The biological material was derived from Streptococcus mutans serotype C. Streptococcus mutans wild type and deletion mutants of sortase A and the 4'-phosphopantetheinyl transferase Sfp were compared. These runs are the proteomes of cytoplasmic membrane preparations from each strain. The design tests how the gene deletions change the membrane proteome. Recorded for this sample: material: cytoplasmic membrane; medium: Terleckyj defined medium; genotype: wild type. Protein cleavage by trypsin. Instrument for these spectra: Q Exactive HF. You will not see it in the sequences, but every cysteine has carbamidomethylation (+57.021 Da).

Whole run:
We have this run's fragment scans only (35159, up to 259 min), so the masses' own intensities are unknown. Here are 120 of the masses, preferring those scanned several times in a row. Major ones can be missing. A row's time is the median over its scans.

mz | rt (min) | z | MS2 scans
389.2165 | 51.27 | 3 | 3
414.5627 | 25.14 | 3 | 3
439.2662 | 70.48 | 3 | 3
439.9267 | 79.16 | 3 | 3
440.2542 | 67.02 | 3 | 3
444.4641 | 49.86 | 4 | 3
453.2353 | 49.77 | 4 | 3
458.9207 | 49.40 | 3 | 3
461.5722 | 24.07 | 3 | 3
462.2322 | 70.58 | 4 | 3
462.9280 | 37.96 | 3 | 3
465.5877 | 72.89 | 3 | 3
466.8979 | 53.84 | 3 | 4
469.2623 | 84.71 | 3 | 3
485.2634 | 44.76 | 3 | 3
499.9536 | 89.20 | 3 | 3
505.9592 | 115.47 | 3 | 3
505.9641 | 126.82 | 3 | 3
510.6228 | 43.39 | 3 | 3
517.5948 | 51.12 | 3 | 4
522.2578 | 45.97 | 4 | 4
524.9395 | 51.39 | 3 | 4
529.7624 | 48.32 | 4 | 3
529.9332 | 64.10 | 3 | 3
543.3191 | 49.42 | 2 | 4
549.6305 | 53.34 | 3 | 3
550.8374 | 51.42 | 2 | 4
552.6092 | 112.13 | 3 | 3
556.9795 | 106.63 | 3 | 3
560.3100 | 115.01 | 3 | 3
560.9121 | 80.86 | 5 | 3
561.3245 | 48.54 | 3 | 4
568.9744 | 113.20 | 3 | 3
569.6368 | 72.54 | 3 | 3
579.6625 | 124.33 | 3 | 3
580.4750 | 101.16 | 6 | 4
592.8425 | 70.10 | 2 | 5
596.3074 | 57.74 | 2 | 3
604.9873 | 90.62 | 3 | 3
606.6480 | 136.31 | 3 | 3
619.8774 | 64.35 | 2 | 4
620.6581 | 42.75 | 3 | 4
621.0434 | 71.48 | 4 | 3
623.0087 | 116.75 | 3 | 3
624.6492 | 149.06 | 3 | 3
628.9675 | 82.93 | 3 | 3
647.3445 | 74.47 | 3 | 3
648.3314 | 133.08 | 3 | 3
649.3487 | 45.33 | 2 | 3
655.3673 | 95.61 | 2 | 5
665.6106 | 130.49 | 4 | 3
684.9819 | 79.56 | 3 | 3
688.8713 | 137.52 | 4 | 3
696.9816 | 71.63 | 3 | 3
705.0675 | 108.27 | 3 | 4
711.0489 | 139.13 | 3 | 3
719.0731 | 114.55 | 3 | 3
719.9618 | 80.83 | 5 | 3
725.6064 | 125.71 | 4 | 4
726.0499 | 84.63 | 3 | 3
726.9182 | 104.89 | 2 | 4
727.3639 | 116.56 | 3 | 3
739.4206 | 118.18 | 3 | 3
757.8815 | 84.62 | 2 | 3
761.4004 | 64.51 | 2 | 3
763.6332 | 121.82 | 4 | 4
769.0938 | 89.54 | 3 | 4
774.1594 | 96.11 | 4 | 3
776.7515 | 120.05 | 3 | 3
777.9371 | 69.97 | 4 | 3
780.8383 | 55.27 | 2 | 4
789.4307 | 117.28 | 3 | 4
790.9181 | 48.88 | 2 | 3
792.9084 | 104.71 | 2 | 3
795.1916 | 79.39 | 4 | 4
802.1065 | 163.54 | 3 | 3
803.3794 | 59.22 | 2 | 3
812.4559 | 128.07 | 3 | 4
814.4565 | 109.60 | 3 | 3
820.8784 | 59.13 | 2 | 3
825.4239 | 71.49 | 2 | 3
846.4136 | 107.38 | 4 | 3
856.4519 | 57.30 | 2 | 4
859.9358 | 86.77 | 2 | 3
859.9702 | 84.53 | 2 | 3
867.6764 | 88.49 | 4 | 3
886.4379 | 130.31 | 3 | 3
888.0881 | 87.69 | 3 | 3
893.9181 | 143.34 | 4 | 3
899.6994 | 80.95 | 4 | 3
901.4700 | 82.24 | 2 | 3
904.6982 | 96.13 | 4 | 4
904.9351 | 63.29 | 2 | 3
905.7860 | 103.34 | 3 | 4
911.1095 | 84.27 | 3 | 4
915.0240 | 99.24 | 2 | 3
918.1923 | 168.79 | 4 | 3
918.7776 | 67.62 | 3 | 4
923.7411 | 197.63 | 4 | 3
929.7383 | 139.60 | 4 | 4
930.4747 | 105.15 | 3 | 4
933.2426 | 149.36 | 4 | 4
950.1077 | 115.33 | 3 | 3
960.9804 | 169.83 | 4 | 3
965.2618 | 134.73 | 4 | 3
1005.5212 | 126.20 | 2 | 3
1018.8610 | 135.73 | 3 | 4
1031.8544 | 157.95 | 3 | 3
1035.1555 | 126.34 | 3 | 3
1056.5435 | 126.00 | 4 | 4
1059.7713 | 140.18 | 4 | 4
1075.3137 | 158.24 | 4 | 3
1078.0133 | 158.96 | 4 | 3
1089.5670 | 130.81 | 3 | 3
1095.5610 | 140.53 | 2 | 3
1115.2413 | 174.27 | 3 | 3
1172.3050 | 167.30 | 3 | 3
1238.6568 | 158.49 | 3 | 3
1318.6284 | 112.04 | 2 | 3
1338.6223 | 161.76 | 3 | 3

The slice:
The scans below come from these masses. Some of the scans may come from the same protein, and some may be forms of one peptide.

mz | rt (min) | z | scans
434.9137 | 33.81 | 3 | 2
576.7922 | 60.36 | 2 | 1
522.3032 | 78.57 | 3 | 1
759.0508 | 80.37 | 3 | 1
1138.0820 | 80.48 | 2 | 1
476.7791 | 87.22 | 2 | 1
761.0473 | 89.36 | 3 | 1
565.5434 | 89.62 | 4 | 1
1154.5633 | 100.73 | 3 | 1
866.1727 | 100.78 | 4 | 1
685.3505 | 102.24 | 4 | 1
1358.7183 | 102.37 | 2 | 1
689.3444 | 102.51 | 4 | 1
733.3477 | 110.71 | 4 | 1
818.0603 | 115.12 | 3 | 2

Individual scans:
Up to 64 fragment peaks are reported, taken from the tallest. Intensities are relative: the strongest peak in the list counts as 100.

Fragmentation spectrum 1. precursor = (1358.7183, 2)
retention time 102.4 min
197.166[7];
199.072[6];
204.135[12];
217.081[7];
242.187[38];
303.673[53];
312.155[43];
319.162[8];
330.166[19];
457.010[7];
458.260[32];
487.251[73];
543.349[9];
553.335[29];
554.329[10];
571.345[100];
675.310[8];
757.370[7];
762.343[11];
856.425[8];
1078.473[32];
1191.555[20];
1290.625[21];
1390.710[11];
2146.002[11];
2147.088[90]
First choice: DTLKIPSDVTSGIVVLSTQSGMPADGK
Conf.: fairly high, 90%
Source protein: Serine protease HtrA (htrA, Q8DRQ6)
What each peak is:
ion	m/z
b2-H2O	199.07
y2	204.14
b2	217.08
int LK	242.19
b3-H2O	312.16
y3	319.16
b3	330.17
b4	458.26
y5	487.25
a5	543.35
b5-H2O	553.34
b5	571.35
y7	675.31
y8	762.34
y11	1078.47
y12	1191.56
y13	1290.63

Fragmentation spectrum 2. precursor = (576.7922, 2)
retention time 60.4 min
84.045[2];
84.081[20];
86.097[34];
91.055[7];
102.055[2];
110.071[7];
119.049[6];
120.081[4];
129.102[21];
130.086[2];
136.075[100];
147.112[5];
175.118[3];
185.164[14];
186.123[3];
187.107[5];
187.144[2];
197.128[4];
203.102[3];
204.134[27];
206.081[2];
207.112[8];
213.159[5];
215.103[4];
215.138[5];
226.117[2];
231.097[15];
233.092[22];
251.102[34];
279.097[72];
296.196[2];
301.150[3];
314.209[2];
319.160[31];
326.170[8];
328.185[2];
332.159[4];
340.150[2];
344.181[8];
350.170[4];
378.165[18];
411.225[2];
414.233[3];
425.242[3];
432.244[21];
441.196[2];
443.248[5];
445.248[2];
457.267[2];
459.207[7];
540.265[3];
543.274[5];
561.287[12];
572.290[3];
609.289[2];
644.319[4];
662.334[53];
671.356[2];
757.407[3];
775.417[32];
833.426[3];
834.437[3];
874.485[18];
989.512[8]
First choice: YDVITEIDGK
Conf.: high, 99%
Source protein: Serine protease HtrA (htrA, Q8DRQ6)
What each peak is:
ion	m/z
E-H2O immonium	84.05
K-NH3 immonium	84.08
L/I immonium	86.10
E immonium	102.06
y1-H2O	129.10
y1-NH3	130.09
Y immonium	136.08
y1	147.11
int VI-CO	185.16
y2-H2O	186.12
y2-NH3	187.11
int IT-CO	187.14
int IT-H2O	197.13
int TE-CO	203.10
y2	204.13
int VI	213.16
int DV	215.10
int IT	215.14
int TE	231.10
a2	251.10
b2	279.10
int VIT-H2O	296.20
y3-H2O	301.15
int VIT	314.21
y3	319.16
int ITE-H2O	326.17
int DVI	328.19
int ITE	344.18
a3	350.17
b3	378.17
y4-H2O	414.23
y4	432.24
int VITE	443.25
int ITEI	457.27
int TEID	459.21
y5-H2O	543.27
y5	561.29
y6-H2O	644.32
y6	662.33
y7-H2O	757.41
y7	775.42
y8	874.49
y9	989.51

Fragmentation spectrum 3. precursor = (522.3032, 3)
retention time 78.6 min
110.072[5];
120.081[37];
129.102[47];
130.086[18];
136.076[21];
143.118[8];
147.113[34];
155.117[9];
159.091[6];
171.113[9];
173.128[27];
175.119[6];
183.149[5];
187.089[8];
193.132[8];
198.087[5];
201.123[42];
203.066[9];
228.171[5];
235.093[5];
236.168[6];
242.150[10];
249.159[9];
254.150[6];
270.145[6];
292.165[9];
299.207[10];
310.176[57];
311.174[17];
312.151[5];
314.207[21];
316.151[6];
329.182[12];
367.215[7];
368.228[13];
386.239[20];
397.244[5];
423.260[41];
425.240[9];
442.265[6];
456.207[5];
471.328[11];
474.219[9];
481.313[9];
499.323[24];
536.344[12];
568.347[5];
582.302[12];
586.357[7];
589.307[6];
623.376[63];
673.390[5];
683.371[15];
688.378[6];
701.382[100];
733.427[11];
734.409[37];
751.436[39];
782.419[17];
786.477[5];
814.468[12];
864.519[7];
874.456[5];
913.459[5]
First choice: KVASISDLQSILYK
Conf.: high, 99%
Source protein: Serine protease HtrA (htrA, Q8DRQ6)
What each peak is:
ion	m/z
y1-H2O	129.10
y1-NH3	130.09
Y immonium	136.08
int VA-CO	143.12
y1	147.11
int VA	171.11
int SI-CO	173.13
int SI	201.12
int SD	203.07
b2	228.17
int LQ	242.15
y2-H2O	292.17
b3	299.21
y2	310.18
int SIL	314.21
int ISD	316.15
int LQS	329.18
y6-H2O^2+	367.22
b4-H2O	368.23
b4	386.24
y3	423.26
int LQSI	442.27
a5	471.33
b5-H2O	481.31
b5	499.32
y4	536.34
b6-H2O	568.35
b6	586.36
y5	623.38
a7	673.39
b7-H2O	683.37
b7	701.38
y6-H2O	733.43
y6-NH3	734.41
y6	751.44
a8	786.48
b8	814.47
y7	864.52

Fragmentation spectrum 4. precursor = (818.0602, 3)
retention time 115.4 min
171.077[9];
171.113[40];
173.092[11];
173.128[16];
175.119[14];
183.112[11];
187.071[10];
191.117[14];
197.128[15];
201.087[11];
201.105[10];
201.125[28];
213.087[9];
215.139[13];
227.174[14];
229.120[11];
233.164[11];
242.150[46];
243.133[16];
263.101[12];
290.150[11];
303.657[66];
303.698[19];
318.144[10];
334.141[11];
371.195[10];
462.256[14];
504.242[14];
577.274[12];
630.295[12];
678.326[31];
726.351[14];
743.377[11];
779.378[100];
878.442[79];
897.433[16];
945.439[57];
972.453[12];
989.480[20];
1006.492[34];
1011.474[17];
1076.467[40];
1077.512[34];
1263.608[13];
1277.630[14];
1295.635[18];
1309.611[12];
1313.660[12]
First choice: QMIEQLSDMIDAAQVTTDDTVK
Conf.: high, 99%
Source protein: TetR/AcrR family transcriptional regulator (IGS65_005690, A0AAX1JZV8)
What each peak is:
ion	m/z
int LS-CO	173.13
int LS-H2O	183.11
int DA	187.07
int LS	201.13
int IE-CO	215.14
int ID	229.12
int QL	242.15
int IE	243.13
int IEQ	371.20
y4	462.26
y5	577.27
b5	630.30
y6	678.33
b6-NH3	726.35
b6	743.38
y7	779.38
y8	878.44
b8	945.44
y9-NH3	989.48
y9	1006.49
b9	1076.47
y12	1263.61

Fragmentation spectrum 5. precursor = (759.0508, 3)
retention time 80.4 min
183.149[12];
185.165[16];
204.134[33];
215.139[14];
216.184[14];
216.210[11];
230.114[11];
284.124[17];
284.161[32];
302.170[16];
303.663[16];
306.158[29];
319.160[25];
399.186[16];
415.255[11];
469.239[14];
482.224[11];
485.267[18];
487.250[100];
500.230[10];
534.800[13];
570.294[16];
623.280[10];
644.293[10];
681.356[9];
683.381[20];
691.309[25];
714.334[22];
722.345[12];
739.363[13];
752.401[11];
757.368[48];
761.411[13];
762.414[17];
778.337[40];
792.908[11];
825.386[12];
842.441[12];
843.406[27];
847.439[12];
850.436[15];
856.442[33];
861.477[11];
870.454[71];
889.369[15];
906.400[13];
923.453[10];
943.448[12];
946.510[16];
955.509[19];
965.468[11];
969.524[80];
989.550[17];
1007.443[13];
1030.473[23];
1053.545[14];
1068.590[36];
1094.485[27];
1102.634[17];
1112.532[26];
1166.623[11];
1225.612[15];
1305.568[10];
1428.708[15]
Compared with scan 1, the neutral mass is about 441.29 Da lighter. Shared peaks include scan 1's y2, y3 and y5.
First choice: IPSDVTSGIVVLSTQSGM[Oxidation]PADGK
Conf.: high, 99%
Source protein: Serine protease HtrA (htrA, Q8DRQ6)
What each peak is:
ion	m/z
a2	183.15
y2	204.13
int TQ	230.11
int PAD	284.12
int LST-H2O	284.16
int LST	302.17
y3	319.16
int PSDV	399.19
y5-H2O	469.24
y5	487.25
y7	691.31
b8-H2O	739.36
b8	757.37
y8	778.34
b9	870.45
y9-NH3	889.37
y9	906.40
y10-CH4SO	943.45
b10	969.52
y10	1007.44
y11-CH4SO	1030.47
b11	1068.59
y11	1094.49

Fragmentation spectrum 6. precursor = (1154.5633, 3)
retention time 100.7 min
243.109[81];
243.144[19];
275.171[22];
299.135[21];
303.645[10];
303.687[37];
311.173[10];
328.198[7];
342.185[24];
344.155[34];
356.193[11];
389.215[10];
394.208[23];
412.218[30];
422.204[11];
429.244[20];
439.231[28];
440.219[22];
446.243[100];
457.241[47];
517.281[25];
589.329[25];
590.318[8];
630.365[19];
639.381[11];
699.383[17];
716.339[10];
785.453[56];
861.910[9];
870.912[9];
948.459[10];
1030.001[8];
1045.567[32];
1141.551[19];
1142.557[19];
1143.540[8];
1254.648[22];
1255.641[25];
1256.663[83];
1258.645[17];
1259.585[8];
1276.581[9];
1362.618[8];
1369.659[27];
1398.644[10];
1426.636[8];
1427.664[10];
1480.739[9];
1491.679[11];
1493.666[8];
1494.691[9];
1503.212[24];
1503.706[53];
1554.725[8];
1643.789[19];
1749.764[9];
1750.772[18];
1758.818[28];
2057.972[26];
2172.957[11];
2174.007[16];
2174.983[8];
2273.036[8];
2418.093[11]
First choice: GGQLTPIMFTGSVDGEIDYSHPNPYPVSLNKQ
Conf.: fairly high, 90%
Source protein: Uncharacterized protein (SMU_503c, Q8DVI5)
What each peak is:
ion	m/z
b3	243.11
y4-NH3^2+	243.14
y2	275.17
a4	328.20
int PIM	342.19
b4	356.19
y3	389.22
a5	429.24
b5-H2O	439.23
b5-NH3	440.22
b5	457.24
y5	589.33
int PVSLNK	639.38
y7	785.45
y15-H2O^2+	870.91
y9	1045.57
b22-NH3^2+	1143.54
y11	1256.66
y13	1480.74
y27-NH3^2+	1494.69
y27^2+	1503.21
y27^2+ isotope	1503.71
y14	1643.79
y15	1758.82
y18	2057.97

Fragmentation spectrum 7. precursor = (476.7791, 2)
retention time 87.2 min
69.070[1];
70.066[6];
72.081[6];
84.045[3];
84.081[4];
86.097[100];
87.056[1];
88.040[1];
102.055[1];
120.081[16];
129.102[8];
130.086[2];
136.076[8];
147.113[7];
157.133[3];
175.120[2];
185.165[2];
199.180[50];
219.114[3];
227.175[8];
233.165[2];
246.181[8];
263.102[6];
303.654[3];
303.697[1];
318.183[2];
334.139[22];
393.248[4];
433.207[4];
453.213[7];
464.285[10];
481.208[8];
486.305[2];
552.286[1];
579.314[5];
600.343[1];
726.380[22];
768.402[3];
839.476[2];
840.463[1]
First choice: LIFDAFVK
Conf.: high, 99%
Source protein: TetR/AcrR family transcriptional regulator (IGS65_005690, A0AAX1JZV8)
What each peak is:
ion	m/z
V immonium	72.08
K-NH3 immonium	84.08
L/I immonium	86.10
D immonium	88.04
F immonium	120.08
y1-H2O	129.10
y1-NH3	130.09
y1	147.11
a2	199.18
int AF	219.11
b2	227.18
y2	246.18
int FD	263.10
int AFV	318.18
int FDA	334.14
y3	393.25
int DAFV	433.21
y4	464.29
int FDAF	481.21
y5	579.31
y6	726.38

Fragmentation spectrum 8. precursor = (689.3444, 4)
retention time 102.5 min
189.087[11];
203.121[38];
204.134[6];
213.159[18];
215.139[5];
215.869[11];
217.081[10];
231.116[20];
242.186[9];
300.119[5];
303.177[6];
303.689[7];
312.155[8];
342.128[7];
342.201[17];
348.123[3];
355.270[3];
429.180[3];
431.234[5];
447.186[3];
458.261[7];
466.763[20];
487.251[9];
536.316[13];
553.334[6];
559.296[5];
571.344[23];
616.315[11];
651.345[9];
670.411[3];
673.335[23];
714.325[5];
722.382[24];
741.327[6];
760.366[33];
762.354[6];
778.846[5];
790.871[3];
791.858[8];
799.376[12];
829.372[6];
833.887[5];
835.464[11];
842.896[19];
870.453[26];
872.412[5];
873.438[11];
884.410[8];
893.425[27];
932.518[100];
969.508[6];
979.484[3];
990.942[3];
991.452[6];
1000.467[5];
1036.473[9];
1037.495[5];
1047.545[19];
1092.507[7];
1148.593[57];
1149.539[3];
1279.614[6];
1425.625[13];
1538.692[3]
First choice: DTLKIPSDVTSGIVVLSTQSGMPADGK and a calcium ion in place of two protons (+37.947 Da), position not fixed by the fragments
Conf.: low, 40%
Could also be: none of these [low, 60%]
Source protein: Serine protease HtrA (htrA, Q8DRQ6), if the peptide is right
What each peak is:
ion	m/z
a2	189.09
y2	204.13
b2	217.08
int PSD	300.12
b3-H2O	312.16
y7-H2O^2+	348.12
int LKI	355.27
b4	458.26
b5-H2O	553.33
b5	571.34
y14^2+	714.33
y15-NH3^2+	762.35
y16-NH3^2+	790.87
y16^2+	799.38
y17-H2O^2+	833.89
y17^2+	842.90
b8	870.45
y18-H2O^2+	884.41
y18^2+	893.43
y20-H2O^2+	991.45
y20^2+	1000.47
y22^2+	1092.51

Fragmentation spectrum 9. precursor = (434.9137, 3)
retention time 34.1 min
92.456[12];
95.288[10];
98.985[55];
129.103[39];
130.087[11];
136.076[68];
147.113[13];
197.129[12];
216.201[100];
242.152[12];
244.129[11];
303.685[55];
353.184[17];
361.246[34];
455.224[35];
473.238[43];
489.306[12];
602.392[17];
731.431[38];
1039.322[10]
First choice: DKQTVEIQLTK
Conf.: high, 99%
Source protein: Serine protease HtrA (htrA, Q8DRQ6)
What each peak is:
ion	m/z
y1-H2O	129.10
y1-NH3	130.09
y1	147.11
b2	244.13
y3	361.25
b4-H2O	455.22
b4	473.24
y4	489.31
y5	602.39
y6	731.43

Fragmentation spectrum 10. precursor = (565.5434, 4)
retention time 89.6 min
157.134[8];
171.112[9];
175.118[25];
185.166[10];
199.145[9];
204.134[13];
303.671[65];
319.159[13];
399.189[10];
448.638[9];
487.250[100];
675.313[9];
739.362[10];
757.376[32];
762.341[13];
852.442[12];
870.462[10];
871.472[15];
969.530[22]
Relative to scan 5, the neutral mass is about 15.99 Da lighter. Shared peaks include scan 5's b8, b9, b10, y2, y3 and y5. Shifted by that mass: that scan's y7 to 675.31, y8 to 762.34.
First choice: IPSDVTSGIVVLSTQSGMPADGK
Conf.: fairly high, 90%
Source protein: Serine protease HtrA (htrA, Q8DRQ6)
What each peak is:
ion	m/z
int GI	171.11
int VV	199.15
y2	204.13
y3	319.16
int PSDV	399.19
y5	487.25
y7	675.31
b8-H2O	739.36
b8	757.38
y8	762.34
b9-H2O	852.44
b9	870.46
b10	969.53

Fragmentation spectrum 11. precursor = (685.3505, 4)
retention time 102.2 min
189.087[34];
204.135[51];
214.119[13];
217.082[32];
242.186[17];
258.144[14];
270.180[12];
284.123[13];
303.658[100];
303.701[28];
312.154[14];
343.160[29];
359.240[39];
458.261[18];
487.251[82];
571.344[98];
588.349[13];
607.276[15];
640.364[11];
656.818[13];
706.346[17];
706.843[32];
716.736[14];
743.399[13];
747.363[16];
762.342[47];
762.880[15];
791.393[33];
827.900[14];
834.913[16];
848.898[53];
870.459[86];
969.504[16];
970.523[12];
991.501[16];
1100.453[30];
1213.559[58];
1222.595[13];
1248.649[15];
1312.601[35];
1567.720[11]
First choice: no reliable match

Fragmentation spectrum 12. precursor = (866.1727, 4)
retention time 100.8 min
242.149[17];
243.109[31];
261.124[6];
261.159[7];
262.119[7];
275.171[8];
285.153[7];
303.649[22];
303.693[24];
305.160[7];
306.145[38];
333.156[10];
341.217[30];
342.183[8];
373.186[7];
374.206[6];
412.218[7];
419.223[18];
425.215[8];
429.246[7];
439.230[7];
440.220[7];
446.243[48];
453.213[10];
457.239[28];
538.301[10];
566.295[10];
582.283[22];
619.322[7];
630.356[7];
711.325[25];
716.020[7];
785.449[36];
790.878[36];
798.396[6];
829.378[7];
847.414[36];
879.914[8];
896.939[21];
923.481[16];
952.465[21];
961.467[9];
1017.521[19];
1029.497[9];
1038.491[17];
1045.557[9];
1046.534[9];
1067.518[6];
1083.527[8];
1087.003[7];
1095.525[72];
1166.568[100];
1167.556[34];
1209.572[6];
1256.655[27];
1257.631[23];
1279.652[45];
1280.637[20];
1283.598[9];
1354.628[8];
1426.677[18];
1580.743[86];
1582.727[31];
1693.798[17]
Same neutral mass as scan 6, at another charge and at about the same time. Recurring here: that scan's b3, b5, y2, y7, y9 and y11.
First choice: GGQLTPIMFTGSVDGEIDYSHPNPYPVSLNKQ
Conf.: fairly high, 90%
Source protein: Uncharacterized protein (SMU_503c, Q8DVI5)
What each peak is:
ion	m/z
b3	243.11
y2	275.17
a5	429.25
b5-H2O	439.23
b5-NH3	440.22
b5	457.24
y7	785.45
y15^2+	879.91
y18^2+	1029.50
y9	1045.56
b10	1046.53
y19^2+	1087.00
y11	1256.66
y31-H2O^2+	1693.80
Likely also present: TGFFLAGDLVEYGNTK [z=2] - b3 306.15, y4 419.22, b4 453.21, b5 566.30, y5 582.28, y6 711.33, y8 923.48, y10 1095.53, y11 1166.57, y12 1279.65

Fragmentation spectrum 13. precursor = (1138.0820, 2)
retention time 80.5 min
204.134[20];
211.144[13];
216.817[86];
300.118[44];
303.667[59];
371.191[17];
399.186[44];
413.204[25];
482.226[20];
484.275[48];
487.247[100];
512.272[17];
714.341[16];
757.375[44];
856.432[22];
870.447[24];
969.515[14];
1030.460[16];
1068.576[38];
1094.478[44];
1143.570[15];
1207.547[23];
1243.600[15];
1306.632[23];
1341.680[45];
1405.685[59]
Same neutral mass as scan 5, at another charge and at about the same time. Shared peaks include that scan's b8, b9, b10, b11, y2, y5 and y11.
First choice: IPSDVTSGIVVLSTQSGM[Oxidation]PADGK
Conf.: fairly high, 90%
Source protein: Serine protease HtrA (htrA, Q8DRQ6)
What each peak is:
ion	m/z
y2	204.13
b2	211.14
int PSD	300.12
int PSDV	399.19
b4	413.20
a5	484.28
y5	487.25
b5	512.27
y8-CH4SO	714.34
b8	757.38
b9	870.45
b10	969.52
b11	1068.58
y11	1094.48
y12	1207.55
y13	1306.63
y14	1405.69

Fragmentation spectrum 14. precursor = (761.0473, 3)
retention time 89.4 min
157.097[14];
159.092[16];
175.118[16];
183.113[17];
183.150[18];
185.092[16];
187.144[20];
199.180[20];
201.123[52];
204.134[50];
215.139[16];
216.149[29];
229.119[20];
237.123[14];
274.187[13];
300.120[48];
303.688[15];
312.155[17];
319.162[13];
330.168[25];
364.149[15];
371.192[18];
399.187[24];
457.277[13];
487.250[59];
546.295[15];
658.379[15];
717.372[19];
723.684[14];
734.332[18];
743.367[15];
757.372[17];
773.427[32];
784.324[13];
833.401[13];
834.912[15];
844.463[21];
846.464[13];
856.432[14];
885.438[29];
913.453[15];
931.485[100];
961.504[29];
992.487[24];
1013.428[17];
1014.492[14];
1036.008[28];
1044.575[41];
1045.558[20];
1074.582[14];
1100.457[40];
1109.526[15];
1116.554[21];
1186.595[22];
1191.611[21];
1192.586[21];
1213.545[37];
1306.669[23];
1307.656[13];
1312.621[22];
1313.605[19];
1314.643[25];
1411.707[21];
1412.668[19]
First choice: no reliable match

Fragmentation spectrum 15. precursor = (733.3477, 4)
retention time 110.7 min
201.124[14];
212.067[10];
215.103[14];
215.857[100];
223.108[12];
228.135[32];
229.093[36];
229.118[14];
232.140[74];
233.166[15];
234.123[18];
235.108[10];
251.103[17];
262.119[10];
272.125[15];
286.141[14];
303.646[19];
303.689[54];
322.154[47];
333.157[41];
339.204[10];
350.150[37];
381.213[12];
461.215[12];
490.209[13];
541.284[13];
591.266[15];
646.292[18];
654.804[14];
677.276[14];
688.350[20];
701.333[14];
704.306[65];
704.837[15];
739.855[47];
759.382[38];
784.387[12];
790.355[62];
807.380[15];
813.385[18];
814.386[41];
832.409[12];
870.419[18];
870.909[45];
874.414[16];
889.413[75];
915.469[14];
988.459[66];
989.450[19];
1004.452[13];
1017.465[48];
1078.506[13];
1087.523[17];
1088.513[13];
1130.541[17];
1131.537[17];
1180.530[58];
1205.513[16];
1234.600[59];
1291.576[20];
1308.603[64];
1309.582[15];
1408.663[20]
First choice: unassigned

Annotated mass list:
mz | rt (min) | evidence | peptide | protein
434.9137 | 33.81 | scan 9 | DKQTVEIQLTK | htrA
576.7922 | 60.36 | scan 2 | YDVITEIDGK | htrA
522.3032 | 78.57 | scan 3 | KVASISDLQSILYK | htrA
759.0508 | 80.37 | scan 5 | IPSDVTSGIVVLSTQSGM[Oxidation]PADGK | htrA
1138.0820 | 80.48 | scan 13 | IPSDVTSGIVVLSTQSGM[Oxidation]PADGK | htrA
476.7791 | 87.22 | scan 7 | LIFDAFVK | TetR/AcrR family transcriptional regulator (A0AAX1JZV8)
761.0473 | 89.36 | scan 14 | unknown | -
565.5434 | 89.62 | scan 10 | IPSDVTSGIVVLSTQSGMPADGK | htrA
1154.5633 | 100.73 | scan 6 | GGQLTPIMFTGSVDGEIDYSHPNPYPVSLNKQ | Uncharacterized protein (Q8DVI5)
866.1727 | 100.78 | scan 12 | GGQLTPIMFTGSVDGEIDYSHPNPYPVSLNKQ | Uncharacterized protein (Q8DVI5)
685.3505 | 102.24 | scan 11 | unknown | -
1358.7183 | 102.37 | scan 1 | DTLKIPSDVTSGIVVLSTQSGMPADGK | htrA
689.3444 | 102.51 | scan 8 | DTLKIPSDVTSGIVVLSTQSGMPADGK and a calcium ion in place of two protons (+37.947 Da), position not fixed by the fragments (only a guess) | htrA, if the peptide is right
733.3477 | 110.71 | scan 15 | unknown | -
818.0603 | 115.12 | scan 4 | QMIEQLSDMIDAAQVTTDDTVK | TetR/AcrR family transcriptional regulator (A0AAX1JZV8)

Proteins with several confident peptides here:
- Scans 1, 2, 3, 5, 9, 10 and 13: 5 peptides of Serine protease HtrA (htrA, Q8DRQ6). These scans cover residues 316-342, 346-369 and 385-395 of its 402 residues. Scan 8 may belong here too.
- Scans 4 and 7: 2 peptides of TetR/AcrR family transcriptional regulator (IGS65_005690, A0AAX1JZV8). These scans cover residues 14-21 and 64-85 of its 203 residues.